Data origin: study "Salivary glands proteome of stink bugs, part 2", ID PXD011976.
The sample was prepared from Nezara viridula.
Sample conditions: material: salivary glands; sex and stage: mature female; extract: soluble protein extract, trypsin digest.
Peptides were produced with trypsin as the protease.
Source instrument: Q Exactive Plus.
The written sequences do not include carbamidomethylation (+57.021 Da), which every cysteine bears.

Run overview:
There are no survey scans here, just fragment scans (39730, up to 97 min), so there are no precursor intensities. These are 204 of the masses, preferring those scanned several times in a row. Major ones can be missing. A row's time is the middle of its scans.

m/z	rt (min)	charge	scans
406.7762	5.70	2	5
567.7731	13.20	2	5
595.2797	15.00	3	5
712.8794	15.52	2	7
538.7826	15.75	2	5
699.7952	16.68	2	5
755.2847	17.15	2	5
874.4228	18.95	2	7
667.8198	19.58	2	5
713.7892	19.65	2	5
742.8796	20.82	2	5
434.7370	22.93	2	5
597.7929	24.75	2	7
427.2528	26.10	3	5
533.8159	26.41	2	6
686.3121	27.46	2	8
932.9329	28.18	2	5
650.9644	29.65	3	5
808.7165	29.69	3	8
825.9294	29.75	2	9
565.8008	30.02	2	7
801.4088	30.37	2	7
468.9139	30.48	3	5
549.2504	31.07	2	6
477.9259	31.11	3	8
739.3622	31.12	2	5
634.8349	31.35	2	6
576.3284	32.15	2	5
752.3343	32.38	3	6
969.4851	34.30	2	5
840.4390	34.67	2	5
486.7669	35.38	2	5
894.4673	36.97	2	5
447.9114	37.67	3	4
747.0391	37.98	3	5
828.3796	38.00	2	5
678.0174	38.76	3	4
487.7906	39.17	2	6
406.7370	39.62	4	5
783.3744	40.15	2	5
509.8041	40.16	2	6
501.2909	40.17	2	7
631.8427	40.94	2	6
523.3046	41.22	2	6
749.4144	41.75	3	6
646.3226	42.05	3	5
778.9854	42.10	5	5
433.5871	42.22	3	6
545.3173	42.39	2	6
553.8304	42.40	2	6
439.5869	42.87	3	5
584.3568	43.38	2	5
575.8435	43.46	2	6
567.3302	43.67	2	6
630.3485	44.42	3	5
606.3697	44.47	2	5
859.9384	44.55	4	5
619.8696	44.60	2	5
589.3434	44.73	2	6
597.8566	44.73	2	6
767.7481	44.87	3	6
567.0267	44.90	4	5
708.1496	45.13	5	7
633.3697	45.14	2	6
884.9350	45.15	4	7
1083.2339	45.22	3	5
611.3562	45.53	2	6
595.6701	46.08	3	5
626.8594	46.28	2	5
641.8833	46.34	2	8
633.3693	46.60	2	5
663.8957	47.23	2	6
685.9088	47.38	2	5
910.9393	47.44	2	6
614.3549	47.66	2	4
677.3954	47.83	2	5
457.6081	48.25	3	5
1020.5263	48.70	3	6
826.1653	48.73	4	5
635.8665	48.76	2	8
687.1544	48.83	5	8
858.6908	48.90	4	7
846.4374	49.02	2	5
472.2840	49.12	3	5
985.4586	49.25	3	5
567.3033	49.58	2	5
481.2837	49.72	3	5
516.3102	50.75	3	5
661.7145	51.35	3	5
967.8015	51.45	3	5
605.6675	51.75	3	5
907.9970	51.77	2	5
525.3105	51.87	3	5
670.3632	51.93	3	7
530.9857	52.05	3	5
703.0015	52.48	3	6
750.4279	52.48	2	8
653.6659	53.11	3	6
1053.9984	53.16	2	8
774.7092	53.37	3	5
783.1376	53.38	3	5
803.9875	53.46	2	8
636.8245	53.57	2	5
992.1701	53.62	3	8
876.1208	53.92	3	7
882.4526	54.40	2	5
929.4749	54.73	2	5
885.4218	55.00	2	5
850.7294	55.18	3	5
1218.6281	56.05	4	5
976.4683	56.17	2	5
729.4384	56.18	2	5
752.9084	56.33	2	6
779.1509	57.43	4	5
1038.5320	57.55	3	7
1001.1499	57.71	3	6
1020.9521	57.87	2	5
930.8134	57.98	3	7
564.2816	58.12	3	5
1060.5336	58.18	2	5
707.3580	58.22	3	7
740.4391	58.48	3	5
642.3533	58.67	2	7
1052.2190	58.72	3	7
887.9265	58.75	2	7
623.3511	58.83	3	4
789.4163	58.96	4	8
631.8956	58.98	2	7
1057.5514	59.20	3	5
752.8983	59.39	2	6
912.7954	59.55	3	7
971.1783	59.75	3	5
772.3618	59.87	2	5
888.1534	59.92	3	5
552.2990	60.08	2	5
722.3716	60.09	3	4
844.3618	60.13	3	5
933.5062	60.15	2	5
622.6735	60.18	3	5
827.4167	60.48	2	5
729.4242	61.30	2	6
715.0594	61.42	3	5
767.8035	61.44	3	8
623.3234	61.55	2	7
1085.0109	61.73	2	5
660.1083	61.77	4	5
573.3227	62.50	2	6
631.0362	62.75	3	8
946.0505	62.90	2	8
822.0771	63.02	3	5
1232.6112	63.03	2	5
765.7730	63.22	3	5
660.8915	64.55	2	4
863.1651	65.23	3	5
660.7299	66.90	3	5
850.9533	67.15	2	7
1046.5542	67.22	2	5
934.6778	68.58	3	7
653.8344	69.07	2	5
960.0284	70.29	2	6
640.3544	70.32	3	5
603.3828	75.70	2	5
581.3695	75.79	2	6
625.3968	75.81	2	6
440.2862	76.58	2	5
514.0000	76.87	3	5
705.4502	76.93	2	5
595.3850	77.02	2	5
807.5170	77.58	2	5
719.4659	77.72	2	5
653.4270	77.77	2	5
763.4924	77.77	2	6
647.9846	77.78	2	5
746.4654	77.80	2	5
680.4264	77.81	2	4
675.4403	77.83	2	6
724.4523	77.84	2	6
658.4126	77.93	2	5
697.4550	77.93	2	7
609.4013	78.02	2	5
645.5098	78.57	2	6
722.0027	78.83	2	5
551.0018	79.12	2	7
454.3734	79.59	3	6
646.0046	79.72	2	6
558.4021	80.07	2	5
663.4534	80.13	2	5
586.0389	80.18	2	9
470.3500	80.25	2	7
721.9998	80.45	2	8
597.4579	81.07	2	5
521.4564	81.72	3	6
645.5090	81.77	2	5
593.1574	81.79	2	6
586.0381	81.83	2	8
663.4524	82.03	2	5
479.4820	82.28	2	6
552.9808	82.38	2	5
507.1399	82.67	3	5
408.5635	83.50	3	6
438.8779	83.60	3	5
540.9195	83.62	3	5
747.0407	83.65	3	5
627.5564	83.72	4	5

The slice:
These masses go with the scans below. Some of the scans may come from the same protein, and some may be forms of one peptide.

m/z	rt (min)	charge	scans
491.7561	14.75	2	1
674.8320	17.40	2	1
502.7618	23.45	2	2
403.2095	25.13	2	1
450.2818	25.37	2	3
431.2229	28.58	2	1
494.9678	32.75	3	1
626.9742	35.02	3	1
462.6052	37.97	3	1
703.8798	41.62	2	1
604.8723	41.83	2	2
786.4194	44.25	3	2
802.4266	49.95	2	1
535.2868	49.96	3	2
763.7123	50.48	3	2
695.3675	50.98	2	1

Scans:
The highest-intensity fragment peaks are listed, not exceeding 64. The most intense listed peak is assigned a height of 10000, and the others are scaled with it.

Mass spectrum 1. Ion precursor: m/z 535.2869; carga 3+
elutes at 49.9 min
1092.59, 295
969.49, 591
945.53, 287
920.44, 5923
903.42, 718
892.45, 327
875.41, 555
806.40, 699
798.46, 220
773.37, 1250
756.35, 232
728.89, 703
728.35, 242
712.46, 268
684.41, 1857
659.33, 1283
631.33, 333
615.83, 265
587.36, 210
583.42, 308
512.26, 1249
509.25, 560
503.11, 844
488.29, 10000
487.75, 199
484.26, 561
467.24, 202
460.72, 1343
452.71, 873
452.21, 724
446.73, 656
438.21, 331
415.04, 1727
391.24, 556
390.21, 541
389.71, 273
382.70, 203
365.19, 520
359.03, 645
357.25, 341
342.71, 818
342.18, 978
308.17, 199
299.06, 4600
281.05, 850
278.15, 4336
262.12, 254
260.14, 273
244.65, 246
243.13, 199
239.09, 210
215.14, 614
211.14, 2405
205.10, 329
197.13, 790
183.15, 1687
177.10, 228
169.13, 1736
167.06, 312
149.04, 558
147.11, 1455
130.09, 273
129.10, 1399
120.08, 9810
Proposed sequence: FGGLHFFNPVPIMK (0.99)
From: Uncharacterized protein (NEZAVI_LOCUS9115, A0A9P0HDC6)
Annotation: 147.11 = y1; 278.15 = y2; 391.24 = y3; 488.29 = y4; 244.65 = y4^2; 587.36 = y5; 684.41 = y6; 342.71 = y6^2; 798.46 = y7; 945.53 = y8; 1092.59 = y9; 728.89 = y13^2; 205.10 = b2; 262.12 = b3; 512.26 = b5; 659.33 = b6; 806.40 = b7; 920.44 = b8; 460.72 = b8^2; 509.25 = b9^2; 129.10 = y1-H2O; 130.09 = y1-NH3; 260.14 = y2-H2O; 903.42 = b8-NH3; 452.21 = b8-NH3^2; 177.10 = a2; 484.26 = a5; 631.33 = a6; 892.45 = a8; 169.13 = int. PV-CO; 183.15 = int. PI-CO; 197.13 = int. PV; 211.14 = int. PI; 308.17 = int. GLH; 342.18 = int. PIM; 365.19 = int. GGLH; 120.08 = Imm-F

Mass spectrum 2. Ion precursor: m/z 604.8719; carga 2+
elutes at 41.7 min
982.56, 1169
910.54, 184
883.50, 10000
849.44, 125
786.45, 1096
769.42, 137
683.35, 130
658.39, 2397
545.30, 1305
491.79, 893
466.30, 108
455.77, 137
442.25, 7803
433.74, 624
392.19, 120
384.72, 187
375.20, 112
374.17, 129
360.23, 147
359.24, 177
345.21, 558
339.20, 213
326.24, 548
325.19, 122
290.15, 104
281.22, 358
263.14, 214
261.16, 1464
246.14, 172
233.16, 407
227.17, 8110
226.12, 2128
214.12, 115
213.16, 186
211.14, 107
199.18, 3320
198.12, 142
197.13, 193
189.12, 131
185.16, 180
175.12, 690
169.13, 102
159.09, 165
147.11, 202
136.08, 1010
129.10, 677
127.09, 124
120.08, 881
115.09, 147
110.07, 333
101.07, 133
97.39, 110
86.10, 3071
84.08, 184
Proposed sequence: LLVPQLGEAIR (0.99)
From: Uncharacterized protein (NEZAVI_LOCUS9115, A0A9P0HDC6)
Annotation: 175.12 = y1; 359.24 = y3; 545.30 = y5; 658.39 = y6; 786.45 = y7; 883.50 = y8; 442.25 = y8^2; 982.56 = y9; 491.79 = y9^2; 227.17 = b2; 326.24 = b3; 769.42 = y7-NH3; 384.72 = y7-H2O^2; 433.74 = y8-NH3^2; 199.18 = a2; 169.13 = int. VP-CO; 185.16 = int. LV-CO; 197.13 = int. VP; 198.12 = int. PQ-CO; 213.16 = int. LV; 226.12 = int. PQ; 325.19 = int. VPQ; 339.20 = int. PQL; 86.10 = Imm-L/I; 101.07 = Imm-Q

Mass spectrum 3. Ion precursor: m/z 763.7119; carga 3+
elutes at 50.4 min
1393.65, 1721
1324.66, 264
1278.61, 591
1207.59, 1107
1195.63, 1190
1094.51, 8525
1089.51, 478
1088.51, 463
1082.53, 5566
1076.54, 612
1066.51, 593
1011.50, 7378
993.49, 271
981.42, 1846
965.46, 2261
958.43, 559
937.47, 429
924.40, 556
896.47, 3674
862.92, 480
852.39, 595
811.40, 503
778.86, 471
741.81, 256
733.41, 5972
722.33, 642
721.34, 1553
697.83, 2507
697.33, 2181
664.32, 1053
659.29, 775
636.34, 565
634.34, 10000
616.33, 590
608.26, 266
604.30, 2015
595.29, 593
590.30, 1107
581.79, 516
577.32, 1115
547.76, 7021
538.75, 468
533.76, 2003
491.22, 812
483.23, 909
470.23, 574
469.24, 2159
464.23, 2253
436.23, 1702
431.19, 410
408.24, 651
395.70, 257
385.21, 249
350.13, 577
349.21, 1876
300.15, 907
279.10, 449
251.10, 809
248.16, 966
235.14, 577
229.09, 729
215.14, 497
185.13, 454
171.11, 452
Proposed sequence: LGAGHPMGPFELADYVGLDTTK (0.99)
From: Uncharacterized protein (NEZAVI_LOCUS9115, A0A9P0HDC6)
Annotation: 248.16 = y2; 349.21 = y3; 464.23 = y4; 577.32 = y5; 634.34 = y6; 733.41 = y7; 896.47 = y8; 1011.50 = y9; 1082.53 = y10; 1195.63 = y11; 1324.66 = y12; 1088.51 = y21^2; 171.11 = b2; 436.23 = b5; 664.32 = b7; 721.34 = b8; 965.46 = b10; 483.23 = b10^2; 1094.51 = b11; 547.76 = b11^2; 1207.59 = b12; 604.30 = b12^2; 1393.65 = b14; 697.33 = b14^2; 778.86 = b15^2; 616.33 = y6-H2O; 993.49 = y9-H2O; 538.75 = b11-H2O^2; 595.29 = b12-H2O^2; 408.24 = a5; 937.47 = a10; 1066.51 = a11; 185.13 = int. LA; 251.10 = int. DY-CO; 279.10 = int. DY; 300.15 = int. LAD; 350.13 = int. ADY; 385.21 = int. VGLD; 431.19 = int. GPFE; 659.29 = int. PMGPFE; 697.83 = b14^2 isotope

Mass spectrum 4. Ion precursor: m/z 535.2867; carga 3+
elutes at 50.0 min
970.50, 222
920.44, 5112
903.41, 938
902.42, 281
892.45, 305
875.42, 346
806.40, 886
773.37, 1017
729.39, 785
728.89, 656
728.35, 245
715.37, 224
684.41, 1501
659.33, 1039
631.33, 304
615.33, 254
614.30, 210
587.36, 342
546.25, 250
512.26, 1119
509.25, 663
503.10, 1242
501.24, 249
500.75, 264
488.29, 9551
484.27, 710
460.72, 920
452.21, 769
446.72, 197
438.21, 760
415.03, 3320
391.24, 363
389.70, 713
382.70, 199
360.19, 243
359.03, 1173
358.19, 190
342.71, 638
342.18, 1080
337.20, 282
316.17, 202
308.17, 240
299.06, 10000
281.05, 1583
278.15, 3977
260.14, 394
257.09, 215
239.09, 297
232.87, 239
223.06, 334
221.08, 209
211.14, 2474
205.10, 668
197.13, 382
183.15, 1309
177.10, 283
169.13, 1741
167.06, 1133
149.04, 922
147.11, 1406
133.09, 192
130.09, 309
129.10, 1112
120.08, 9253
Same precursor as scan 1 and at about the same time. Recurring here: that scan's y1, y2, y3, y4, y5, y6, y6^2 and y13^2.
Proposed sequence: FGGLHFFNPVPIMK (0.99)
From: Uncharacterized protein (NEZAVI_LOCUS9115, A0A9P0HDC6)
Annotation: 147.11 = y1; 278.15 = y2; 391.24 = y3; 488.29 = y4; 587.36 = y5; 684.41 = y6; 342.71 = y6^2; 615.33 = y10^2; 728.89 = y13^2; 205.10 = b2; 512.26 = b5; 659.33 = b6; 806.40 = b7; 920.44 = b8; 460.72 = b8^2; 509.25 = b9^2; 129.10 = y1-H2O; 130.09 = y1-NH3; 260.14 = y2-H2O; 902.42 = b8-H2O; 903.41 = b8-NH3; 452.21 = b8-NH3^2; 177.10 = a2; 484.27 = a5; 631.33 = a6; 892.45 = a8; 169.13 = int. PV-CO; 183.15 = int. PI-CO; 197.13 = int. PV; 211.14 = int. PI; 308.17 = int. GLH; 342.18 = int. PIM; 546.25 = int. HFFN; 120.08 = Imm-F; 729.39 = y13^2 isotope

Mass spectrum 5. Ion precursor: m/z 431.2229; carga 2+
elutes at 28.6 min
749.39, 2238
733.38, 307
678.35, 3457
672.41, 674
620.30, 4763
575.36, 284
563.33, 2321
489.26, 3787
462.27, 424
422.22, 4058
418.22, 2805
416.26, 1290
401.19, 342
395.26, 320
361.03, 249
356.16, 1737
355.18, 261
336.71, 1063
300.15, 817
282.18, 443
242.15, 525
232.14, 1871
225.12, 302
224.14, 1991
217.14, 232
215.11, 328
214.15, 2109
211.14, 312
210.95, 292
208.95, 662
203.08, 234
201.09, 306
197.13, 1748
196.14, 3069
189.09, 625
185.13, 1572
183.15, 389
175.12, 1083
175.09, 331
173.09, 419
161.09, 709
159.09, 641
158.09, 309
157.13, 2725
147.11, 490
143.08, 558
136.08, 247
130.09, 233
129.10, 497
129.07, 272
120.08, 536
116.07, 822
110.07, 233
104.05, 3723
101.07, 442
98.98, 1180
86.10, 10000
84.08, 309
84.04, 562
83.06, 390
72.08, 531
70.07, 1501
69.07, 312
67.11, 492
Proposed sequence: QLMAWGR (0.99)
From: Uncharacterized protein (NEZAVI_LOCUS9115, A0A9P0HDC6)
Annotation: 175.12 = y1; 232.14 = y2; 418.22 = y3; 489.26 = y4; 620.30 = y5; 733.38 = y6; 242.15 = b2; 158.09 = y1-NH3; 215.11 = y2-NH3; 401.19 = y3-NH3; 224.14 = b2-H2O; 225.12 = b2-NH3; 355.18 = b3-H2O; 356.16 = b3-NH3; 101.07 = a1; 214.15 = a2; 422.22 = p-H2O^2; 175.09 = int. MA-CO; 203.08 = int. MA; 84.04 = Imm-Q-NH3; 86.10 = Imm-L/I; 104.05 = Imm-M; 159.09 = Imm-W

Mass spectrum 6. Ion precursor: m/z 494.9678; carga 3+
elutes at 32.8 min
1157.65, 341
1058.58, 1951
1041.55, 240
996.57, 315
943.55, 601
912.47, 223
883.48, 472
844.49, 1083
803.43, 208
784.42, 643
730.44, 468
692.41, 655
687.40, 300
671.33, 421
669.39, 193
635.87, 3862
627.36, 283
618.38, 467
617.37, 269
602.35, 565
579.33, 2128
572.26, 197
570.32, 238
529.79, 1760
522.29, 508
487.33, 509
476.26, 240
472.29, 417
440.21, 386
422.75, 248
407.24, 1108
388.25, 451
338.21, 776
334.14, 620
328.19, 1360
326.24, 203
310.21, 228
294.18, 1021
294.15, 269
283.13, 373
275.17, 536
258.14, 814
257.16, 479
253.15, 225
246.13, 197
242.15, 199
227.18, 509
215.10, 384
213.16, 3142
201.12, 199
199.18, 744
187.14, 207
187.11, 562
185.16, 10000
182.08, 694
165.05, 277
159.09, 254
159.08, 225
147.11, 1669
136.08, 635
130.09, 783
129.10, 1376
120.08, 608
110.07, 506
Proposed sequence: VILVDVNKDVLQK (0.99)
From: Uncharacterized protein (NEZAVI_LOCUS9115, A0A9P0HDC6)
Annotation: 147.11 = y1; 275.17 = y2; 388.25 = y3; 487.33 = y4; 602.35 = y5; 730.44 = y6; 844.49 = y7; 422.75 = y7^2; 943.55 = y8; 472.29 = y8^2; 1058.58 = y9; 529.79 = y9^2; 1157.65 = y10; 579.33 = y10^2; 635.87 = y11^2; 692.41 = y12^2; 213.16 = b2; 326.24 = b3; 996.57 = b9; 129.10 = y1-H2O; 130.09 = y1-NH3; 257.16 = y2-H2O; 258.14 = y2-NH3; 1041.55 = y9-NH3; 570.32 = y10-H2O^2; 627.36 = y11-NH3^2; 185.16 = a2; 187.11 = int. VD-CO; 199.18 = int. IL-CO; 215.10 = int. VD; 227.18 = int. IL; 242.15 = int. LQ; 328.19 = int. LVD

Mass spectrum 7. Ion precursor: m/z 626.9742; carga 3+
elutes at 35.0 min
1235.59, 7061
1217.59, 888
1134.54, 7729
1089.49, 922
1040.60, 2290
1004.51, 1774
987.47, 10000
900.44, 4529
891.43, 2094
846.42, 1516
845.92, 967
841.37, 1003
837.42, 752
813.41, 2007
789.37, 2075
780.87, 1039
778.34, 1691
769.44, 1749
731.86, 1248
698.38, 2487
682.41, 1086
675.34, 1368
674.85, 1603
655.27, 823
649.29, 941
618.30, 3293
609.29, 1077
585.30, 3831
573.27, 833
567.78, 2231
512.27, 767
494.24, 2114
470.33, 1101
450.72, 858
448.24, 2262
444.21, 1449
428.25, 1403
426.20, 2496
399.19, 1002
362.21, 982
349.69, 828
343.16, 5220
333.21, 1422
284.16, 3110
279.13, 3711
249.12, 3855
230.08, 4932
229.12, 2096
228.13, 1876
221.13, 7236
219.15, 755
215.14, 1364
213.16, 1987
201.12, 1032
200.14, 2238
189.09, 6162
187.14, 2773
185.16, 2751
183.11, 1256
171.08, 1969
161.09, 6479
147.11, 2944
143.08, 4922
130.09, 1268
Proposed sequence: STLDNLTFSSDLHDSVK (0.99)
From: Uncharacterized protein (NEZAVI_LOCUS9115, A0A9P0HDC6)
Annotation: 147.11 = y1; 333.21 = y3; 448.24 = y4; 585.30 = y5; 698.38 = y6; 349.69 = y6^2; 813.41 = y7; 900.44 = y8; 450.72 = y8^2; 987.47 = y9; 494.24 = y9^2; 1134.54 = y10; 567.78 = y10^2; 1235.59 = y11; 618.30 = y11^2; 674.85 = y12^2; 731.86 = y13^2; 789.37 = y14^2; 845.92 = y15^2; 189.09 = b2; 130.09 = y1-NH3; 1217.59 = y11-H2O; 609.29 = y11-H2O^2; 780.87 = y14-NH3^2; 171.08 = b2-H2O; 284.16 = b3-H2O; 399.19 = b4-H2O; 161.09 = a2; 187.14 = int. TL-CO; 200.14 = int. NL-CO; 201.12 = int. LD-CO; 215.14 = int. TL; 221.13 = int. TF-CO; 228.13 = int. NL; 229.12 = int. LD; 230.08 = int. DN; 249.12 = int. TF; 343.16 = int. LDN; 362.21 = int. LTF; 444.21 = int. TLDN; 846.42 = y15^2 isotope

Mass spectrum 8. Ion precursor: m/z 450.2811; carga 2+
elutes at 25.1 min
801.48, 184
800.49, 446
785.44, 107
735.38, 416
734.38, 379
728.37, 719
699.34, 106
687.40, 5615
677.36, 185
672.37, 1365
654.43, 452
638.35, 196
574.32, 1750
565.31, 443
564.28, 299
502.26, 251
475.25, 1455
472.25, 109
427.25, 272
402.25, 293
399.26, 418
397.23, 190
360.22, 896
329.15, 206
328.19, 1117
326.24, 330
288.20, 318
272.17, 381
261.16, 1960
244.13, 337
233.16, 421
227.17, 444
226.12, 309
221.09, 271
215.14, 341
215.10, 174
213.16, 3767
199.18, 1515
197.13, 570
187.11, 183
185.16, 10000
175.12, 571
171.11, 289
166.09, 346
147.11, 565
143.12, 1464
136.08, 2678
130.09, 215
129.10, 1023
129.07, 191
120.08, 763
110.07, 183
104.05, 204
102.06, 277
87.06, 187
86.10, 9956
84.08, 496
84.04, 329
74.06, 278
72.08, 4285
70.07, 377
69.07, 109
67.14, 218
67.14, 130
Against scan 6, this peptide measures about 583.33 Da lighter. The peaks in common include scan 6's b2, b3 and y1. Shifted by that mass: that scan's y7 to 261.16 (y2 here), y8 to 360.22 (y3 here), y9 to 475.25 (y4 here), y10 to 574.32 (y5 here).
Proposed sequence: VILVDVNK (0.99)
From: Uncharacterized protein (NEZAVI_LOCUS9115, A0A9P0HDC6)
Annotation: 147.11 = y1; 261.16 = y2; 360.22 = y3; 475.25 = y4; 574.32 = y5; 687.40 = y6; 800.49 = y7; 213.16 = b2; 326.24 = b3; 129.10 = y1-H2O; 130.09 = y1-NH3; 244.13 = y2-NH3; 185.16 = a2; 187.11 = int. VD-CO; 199.18 = int. IL-CO; 215.10 = int. VD; 227.17 = int. IL; 328.19 = int. LVD; 329.15 = int. DVN; 427.25 = int. LVDV; 72.08 = Imm-V; 84.08 = Imm-K-NH3; 86.10 = Imm-L/I; 87.06 = Imm-N

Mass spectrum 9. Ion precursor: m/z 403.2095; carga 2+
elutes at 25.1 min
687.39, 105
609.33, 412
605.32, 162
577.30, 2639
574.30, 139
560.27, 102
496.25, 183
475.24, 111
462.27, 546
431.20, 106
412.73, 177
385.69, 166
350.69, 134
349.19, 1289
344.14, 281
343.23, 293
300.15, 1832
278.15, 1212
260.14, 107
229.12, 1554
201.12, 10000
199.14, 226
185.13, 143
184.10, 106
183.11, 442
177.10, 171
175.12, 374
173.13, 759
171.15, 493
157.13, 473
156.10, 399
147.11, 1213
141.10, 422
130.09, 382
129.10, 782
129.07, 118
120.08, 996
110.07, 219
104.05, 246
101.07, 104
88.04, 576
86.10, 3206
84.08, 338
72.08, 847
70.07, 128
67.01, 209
Proposed sequence: DIDIAMK (0.98)
From: Uncharacterized protein (NEZAVI_LOCUS9115, A0A9P0HDC6)
Annotation: 147.11 = y1; 278.15 = y2; 349.19 = y3; 462.27 = y4; 577.30 = y5; 229.12 = b2; 344.14 = b3; 129.10 = y1-H2O; 130.09 = y1-NH3; 260.14 = y2-H2O; 560.27 = y5-NH3; 88.04 = a1; 201.12 = a2; 157.13 = int. IA-CO; 185.13 = int. IA; 300.15 = int. DIA; 84.08 = Imm-K-NH3; 86.10 = Imm-L/I; 104.05 = Imm-M

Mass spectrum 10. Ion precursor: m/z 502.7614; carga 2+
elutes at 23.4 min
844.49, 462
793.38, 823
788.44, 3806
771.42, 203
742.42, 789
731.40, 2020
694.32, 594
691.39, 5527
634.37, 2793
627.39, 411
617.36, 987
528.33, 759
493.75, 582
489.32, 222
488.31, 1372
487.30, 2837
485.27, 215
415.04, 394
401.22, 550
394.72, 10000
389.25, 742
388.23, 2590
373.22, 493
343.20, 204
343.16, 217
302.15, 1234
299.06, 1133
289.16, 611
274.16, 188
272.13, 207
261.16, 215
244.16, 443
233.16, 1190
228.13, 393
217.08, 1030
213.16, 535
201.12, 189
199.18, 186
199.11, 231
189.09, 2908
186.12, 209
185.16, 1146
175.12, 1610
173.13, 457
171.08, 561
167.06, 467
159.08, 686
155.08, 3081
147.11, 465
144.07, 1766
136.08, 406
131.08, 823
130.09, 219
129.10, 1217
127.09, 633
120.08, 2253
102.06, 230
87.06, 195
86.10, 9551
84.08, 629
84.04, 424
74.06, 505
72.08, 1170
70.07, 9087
Proposed sequence: DTPGFVVNR (0.99)
From: Uncharacterized protein (NEZAVI_LOCUS9115, A0A9P0HDC6)
Annotation: 175.12 = y1; 289.16 = y2; 388.23 = y3; 487.30 = y4; 634.37 = y5; 691.39 = y6; 788.44 = y7; 394.72 = y7^2; 217.08 = b2; 272.13 = y2-NH3; 771.42 = y7-NH3; 189.09 = a2; 493.75 = p-H2O^2; 127.09 = int. PG-CO; 155.08 = int. PG; 199.11 = int. TP; 302.15 = int. PGF; 401.22 = int. PGFV; 70.07 = Imm-P; 72.08 = Imm-V; 74.06 = Imm-T; 87.06 = Imm-N; 120.08 = Imm-F

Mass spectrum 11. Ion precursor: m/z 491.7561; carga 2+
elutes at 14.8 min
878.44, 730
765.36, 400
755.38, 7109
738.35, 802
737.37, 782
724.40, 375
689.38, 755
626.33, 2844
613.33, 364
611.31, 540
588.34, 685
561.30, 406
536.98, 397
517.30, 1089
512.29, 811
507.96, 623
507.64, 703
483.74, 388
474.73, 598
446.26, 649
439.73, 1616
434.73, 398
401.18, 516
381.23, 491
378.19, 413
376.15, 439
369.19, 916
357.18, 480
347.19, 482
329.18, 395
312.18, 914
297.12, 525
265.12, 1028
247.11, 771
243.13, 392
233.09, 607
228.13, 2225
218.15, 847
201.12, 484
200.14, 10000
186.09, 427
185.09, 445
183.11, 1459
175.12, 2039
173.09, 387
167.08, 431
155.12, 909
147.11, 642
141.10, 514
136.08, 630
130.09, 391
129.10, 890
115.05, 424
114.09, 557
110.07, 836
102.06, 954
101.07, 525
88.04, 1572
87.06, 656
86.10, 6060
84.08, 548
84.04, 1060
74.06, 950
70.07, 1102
Proposed sequence: NIENSLHR (0.99)
From: Uncharacterized protein (NEZAVI_LOCUS9115, A0A9P0HDC6)
Annotation: 175.12 = y1; 312.18 = y2; 512.29 = y4; 626.33 = y5; 755.38 = y6; 378.19 = y6^2; 434.73 = y7^2; 228.13 = b2; 357.18 = b3; 737.37 = y6-H2O; 738.35 = y6-NH3; 369.19 = y6-H2O^2; 87.06 = a1; 200.14 = a2; 329.18 = a3; 183.11 = int. SL-H2O; 201.12 = int. SL; 243.13 = int. IE; 84.04 = Imm-E-H2O; 86.10 = Imm-L/I; 102.06 = Imm-E; 110.07 = Imm-H
Likely co-fragmented peptide: EYTAAVEAK [z=2] - 147.11 = y1; 218.15 = y2; 347.19 = y3; 446.26 = y4; 517.30 = y5; 588.34 = y6; 689.38 = y7

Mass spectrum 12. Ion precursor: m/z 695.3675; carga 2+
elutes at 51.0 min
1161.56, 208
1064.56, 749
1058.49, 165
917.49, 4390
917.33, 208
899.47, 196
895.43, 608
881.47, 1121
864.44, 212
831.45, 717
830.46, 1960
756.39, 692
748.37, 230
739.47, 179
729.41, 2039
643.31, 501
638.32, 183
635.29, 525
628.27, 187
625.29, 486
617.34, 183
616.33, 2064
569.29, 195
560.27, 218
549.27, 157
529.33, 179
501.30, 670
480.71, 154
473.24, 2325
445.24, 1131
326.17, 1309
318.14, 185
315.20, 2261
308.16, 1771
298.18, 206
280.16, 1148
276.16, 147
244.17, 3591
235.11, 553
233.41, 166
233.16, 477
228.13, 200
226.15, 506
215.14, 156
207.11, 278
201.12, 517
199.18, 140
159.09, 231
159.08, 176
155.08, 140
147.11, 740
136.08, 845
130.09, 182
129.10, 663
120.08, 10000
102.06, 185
Proposed sequence: (pyro)-QTLFSTIDSVAPK (0.99)
From: Uncharacterized protein (NEZAVI_LOCUS9115, A0A9P0HDC6)
Annotation: 147.11 = y1; 244.17 = y2; 315.20 = y3; 501.30 = y5; 616.33 = y6; 729.41 = y7; 830.46 = y8; 917.49 = y9; 1064.56 = y10; 326.17 = b3; 473.24 = b4; 560.27 = b5; 129.10 = y1-H2O; 130.09 = y1-NH3; 226.15 = y2-H2O; 308.16 = b3-H2O; 643.31 = b6-H2O; 756.39 = b7-H2O; 298.18 = a3; 445.24 = a4; 207.11 = int. FS-CO; 215.14 = int. TL; 235.11 = int. FS; 120.08 = Imm-F

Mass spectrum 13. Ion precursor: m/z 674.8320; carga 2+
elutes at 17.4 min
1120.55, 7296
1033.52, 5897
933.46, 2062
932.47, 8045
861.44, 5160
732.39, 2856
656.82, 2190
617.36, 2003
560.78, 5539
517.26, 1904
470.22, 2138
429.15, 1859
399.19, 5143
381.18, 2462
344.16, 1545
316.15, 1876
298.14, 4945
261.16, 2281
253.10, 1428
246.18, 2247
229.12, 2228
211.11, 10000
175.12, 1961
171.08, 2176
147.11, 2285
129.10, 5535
Proposed sequence: (ac)-SVSTAEDDKLNK (0.99)
From: Conserved oligomeric Golgi complex subunit 6 (NEZAVI_LOCUS5401, A0A9P0E6W7)
Annotation: 147.11 = y1; 261.16 = y2; 617.36 = y5; 732.39 = y6; 861.44 = y7; 932.47 = y8; 1033.52 = y9; 517.26 = y9^2; 1120.55 = y10; 560.78 = y10^2; 229.12 = b2; 316.15 = b3; 129.10 = y1-H2O; 211.11 = b2-H2O; 298.14 = b3-H2O; 399.19 = b4-H2O; 470.22 = b5-H2O

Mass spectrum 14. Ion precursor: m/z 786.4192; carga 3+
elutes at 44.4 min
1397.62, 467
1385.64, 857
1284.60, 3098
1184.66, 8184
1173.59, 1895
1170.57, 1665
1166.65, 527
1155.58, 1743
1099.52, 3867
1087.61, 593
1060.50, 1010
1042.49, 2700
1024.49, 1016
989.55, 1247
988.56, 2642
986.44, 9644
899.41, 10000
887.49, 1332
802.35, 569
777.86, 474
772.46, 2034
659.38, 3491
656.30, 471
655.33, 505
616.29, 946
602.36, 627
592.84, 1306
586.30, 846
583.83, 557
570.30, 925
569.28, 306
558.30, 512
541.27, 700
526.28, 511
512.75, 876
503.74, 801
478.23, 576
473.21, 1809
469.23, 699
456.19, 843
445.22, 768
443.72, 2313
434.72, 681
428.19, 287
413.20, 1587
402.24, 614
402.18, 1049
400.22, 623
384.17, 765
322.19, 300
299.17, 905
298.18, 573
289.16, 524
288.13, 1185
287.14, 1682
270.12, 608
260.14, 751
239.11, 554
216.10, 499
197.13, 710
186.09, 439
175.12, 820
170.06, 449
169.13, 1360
Proposed sequence: HTIFATNTSSLPVTDIGTVINR (0.99)
From: Uncharacterized protein (NEZAVI_LOCUS9115, A0A9P0HDC6)
Annotation: 175.12 = y1; 289.16 = y2; 402.24 = y3; 602.36 = y5; 659.38 = y6; 772.46 = y7; 887.49 = y8; 1087.61 = y10; 1184.66 = y11; 592.84 = y11^2; 239.11 = b2; 570.30 = b5; 443.72 = b8^2; 1060.50 = b10; 1173.59 = b11; 1166.65 = y11-H2O; 583.83 = y11-H2O^2; 434.72 = b8-H2O^2; 478.23 = b9-H2O^2; 1042.49 = b10-H2O; 1155.58 = b11-H2O; 287.14 = int. ATN; 298.18 = int. SLP; 413.20 = int. PVTD
Likely co-fragmented peptide: WTNALSPGEYMFR [z=2] - 288.13 = b2; 322.19 = y2; 402.18 = b3; 473.21 = b4; 586.30 = b5; 616.29 = y4; 802.35 = y6; 899.41 = y7; 986.44 = y8; 1099.52 = y9; 1170.57 = y10; 1284.60 = y11; 1385.64 = y12; 1397.62 = b12

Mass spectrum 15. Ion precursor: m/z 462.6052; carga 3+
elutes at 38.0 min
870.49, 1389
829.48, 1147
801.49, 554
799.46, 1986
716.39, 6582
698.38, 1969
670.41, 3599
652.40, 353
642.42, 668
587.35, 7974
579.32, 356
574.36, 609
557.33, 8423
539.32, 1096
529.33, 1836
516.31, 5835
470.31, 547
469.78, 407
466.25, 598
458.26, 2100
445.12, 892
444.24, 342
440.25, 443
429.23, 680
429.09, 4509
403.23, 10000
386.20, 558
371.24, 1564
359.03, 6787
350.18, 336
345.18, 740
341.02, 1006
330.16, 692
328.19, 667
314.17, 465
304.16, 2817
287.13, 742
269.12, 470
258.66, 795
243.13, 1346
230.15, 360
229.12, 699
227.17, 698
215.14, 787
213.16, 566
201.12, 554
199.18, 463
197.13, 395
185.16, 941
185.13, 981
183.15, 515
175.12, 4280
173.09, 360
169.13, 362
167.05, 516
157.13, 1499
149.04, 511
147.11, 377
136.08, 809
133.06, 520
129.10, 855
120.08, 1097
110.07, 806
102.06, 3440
Proposed sequence: KTDLVIEAIVER (0.99)
From: Uncharacterized protein (NEZAVI_LOCUS9115, A0A9P0HDC6)
Annotation: 175.12 = y1; 304.16 = y2; 403.23 = y3; 516.31 = y4; 258.66 = y4^2; 587.35 = y5; 716.39 = y6; 829.48 = y7; 230.15 = b2; 345.18 = b3; 173.09 = b3^2; 458.26 = b4; 557.33 = b5; 670.41 = b6; 799.46 = b7; 870.49 = b8; 287.13 = y2-NH3; 386.20 = y3-NH3; 698.38 = y6-H2O; 440.25 = b4-H2O; 539.32 = b5-H2O; 652.40 = b6-H2O; 529.33 = a5; 157.13 = int. AI-CO; 185.13 = int. AI; 185.16 = int. LV-CO; 201.12 = int. DL-CO; 213.16 = int. LV; 215.14 = int. IE-CO; 229.12 = int. DL; 243.13 = int. IE; 314.17 = int. IEA; 328.19 = int. DLV; 330.16 = int. TDL; 429.23 = int. TDLV; 102.06 = Imm-E

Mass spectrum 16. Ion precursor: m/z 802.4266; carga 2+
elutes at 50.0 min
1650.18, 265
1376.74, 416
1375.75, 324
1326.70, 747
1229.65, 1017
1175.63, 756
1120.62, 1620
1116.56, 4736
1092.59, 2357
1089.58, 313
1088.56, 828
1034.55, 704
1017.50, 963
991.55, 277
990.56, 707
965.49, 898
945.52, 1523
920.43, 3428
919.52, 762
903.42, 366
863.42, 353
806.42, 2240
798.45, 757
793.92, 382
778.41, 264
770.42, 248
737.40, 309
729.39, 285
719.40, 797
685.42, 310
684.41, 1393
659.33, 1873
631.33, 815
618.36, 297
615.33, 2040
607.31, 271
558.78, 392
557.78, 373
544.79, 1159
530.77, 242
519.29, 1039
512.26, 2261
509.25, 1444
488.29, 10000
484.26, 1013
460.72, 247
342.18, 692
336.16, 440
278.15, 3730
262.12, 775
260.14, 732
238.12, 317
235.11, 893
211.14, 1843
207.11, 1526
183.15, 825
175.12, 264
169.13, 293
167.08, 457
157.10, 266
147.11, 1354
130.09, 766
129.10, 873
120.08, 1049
The same neutral mass as scan 1, in a different charge state and at about the same time. Shared peaks include that scan's b9^2, y1, y2, y4, y6, y7, y8 and y9.
Proposed sequence: FGGLHFFNPVPIMK (0.99)
From: Uncharacterized protein (NEZAVI_LOCUS9115, A0A9P0HDC6)
Annotation: 147.11 = y1; 278.15 = y2; 488.29 = y4; 684.41 = y6; 798.45 = y7; 945.52 = y8; 1092.59 = y9; 1229.65 = y10; 615.33 = y10^2; 262.12 = b3; 512.26 = b5; 659.33 = b6; 920.43 = b8; 460.72 = b8^2; 1017.50 = b9; 509.25 = b9^2; 1116.56 = b10; 558.78 = b10^2; 607.31 = b11^2; 1326.70 = b12; 129.10 = y1-H2O; 130.09 = y1-NH3; 260.14 = y2-H2O; 903.42 = b8-NH3; 484.26 = a5; 631.33 = a6; 1088.56 = a10; 793.92 = p-NH3^2; 183.15 = int. PI-CO; 211.14 = int. PI; 342.18 = int. PIM; 120.08 = Imm-F

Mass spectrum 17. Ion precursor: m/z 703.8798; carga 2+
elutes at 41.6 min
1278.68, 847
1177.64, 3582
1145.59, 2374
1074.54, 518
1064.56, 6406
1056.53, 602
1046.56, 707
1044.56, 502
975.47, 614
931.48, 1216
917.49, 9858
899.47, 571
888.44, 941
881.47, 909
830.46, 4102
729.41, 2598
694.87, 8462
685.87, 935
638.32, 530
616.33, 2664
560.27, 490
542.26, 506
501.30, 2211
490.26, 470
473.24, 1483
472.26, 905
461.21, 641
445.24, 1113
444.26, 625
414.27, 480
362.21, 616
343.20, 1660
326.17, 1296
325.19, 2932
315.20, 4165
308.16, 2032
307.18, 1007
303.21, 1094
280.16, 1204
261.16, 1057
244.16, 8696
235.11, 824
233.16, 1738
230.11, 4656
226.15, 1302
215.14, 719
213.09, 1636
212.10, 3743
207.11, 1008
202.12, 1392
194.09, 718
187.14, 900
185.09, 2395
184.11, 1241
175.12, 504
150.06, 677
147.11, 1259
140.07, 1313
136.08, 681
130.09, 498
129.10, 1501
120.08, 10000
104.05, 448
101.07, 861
Relative to scan 12, the neutral mass is about 17.02 Da heavier. The peaks in common include that scan's y2, y3, y5, y6, y7, y8, y9 and y10. Moved by the same mass: that scan's b3 to 343.20, b4 to 490.26.
Proposed sequence: QTLFSTIDSVAPK (0.99)
From: Uncharacterized protein (NEZAVI_LOCUS9115, A0A9P0HDC6)
Annotation: 147.11 = y1; 244.16 = y2; 315.20 = y3; 414.27 = y4; 501.30 = y5; 616.33 = y6; 729.41 = y7; 830.46 = y8; 917.49 = y9; 1064.56 = y10; 1177.64 = y11; 1278.68 = y12; 230.11 = b2; 343.20 = b3; 490.26 = b4; 129.10 = y1-H2O; 130.09 = y1-NH3; 226.15 = y2-H2O; 212.10 = b2-H2O; 213.09 = b2-NH3; 325.19 = b3-H2O; 326.17 = b3-NH3; 472.26 = b4-H2O; 473.24 = b4-NH3; 560.27 = b5-NH3; 888.44 = b8-H2O; 975.47 = b9-H2O; 1074.54 = b10-H2O; 1145.59 = b11-H2O; 101.07 = a1; 202.12 = a2; 694.87 = p-H2O^2; 187.14 = int. TL-CO; 207.11 = int. FS-CO; 215.14 = int. TL; 233.16 = int. LF-CO; 235.11 = int. FS; 261.16 = int. LF; 362.21 = int. TLF; 120.08 = Imm-F

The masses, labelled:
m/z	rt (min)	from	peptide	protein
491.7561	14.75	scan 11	NIENSLHR	Uncharacterized protein (A0A9P0HDC6)
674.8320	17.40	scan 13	(ac)-SVSTAEDDKLNK	Conserved oligomeric Golgi complex subunit 6 (A0A9P0E6W7)
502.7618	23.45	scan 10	DTPGFVVNR	Uncharacterized protein (A0A9P0HDC6)
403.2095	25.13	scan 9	DIDIAMK	Uncharacterized protein (A0A9P0HDC6)
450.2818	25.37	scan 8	VILVDVNK	Uncharacterized protein (A0A9P0HDC6)
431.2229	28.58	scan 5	QLMAWGR	Uncharacterized protein (A0A9P0HDC6)
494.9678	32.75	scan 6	VILVDVNKDVLQK	Uncharacterized protein (A0A9P0HDC6)
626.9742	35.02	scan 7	STLDNLTFSSDLHDSVK	Uncharacterized protein (A0A9P0HDC6)
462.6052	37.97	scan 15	KTDLVIEAIVER	Uncharacterized protein (A0A9P0HDC6)
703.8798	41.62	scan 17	QTLFSTIDSVAPK	Uncharacterized protein (A0A9P0HDC6)
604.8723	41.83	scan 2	LLVPQLGEAIR	Uncharacterized protein (A0A9P0HDC6)
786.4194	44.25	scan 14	HTIFATNTSSLPVTDIGTVINR	Uncharacterized protein (A0A9P0HDC6)
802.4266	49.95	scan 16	FGGLHFFNPVPIMK	Uncharacterized protein (A0A9P0HDC6)
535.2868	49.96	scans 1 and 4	FGGLHFFNPVPIMK	Uncharacterized protein (A0A9P0HDC6)
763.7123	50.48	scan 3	LGAGHPMGPFELADYVGLDTTK	Uncharacterized protein (A0A9P0HDC6)
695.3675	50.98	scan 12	(pyro)-QTLFSTIDSVAPK	Uncharacterized protein (A0A9P0HDC6)

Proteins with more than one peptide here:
- Scans 1, 2, 3, 4, 5, 6, 7, 8, 9, 10, 11, 12, 14, 15, 16 and 17: 13 peptides of Uncharacterized protein (NEZAVI_LOCUS9115, A0A9P0HDC6). These scans cover residues 48-60, 64-71, 90-118, 123-157, 161-174, 191-197, 208-227 and 238-266 of its 310 residues.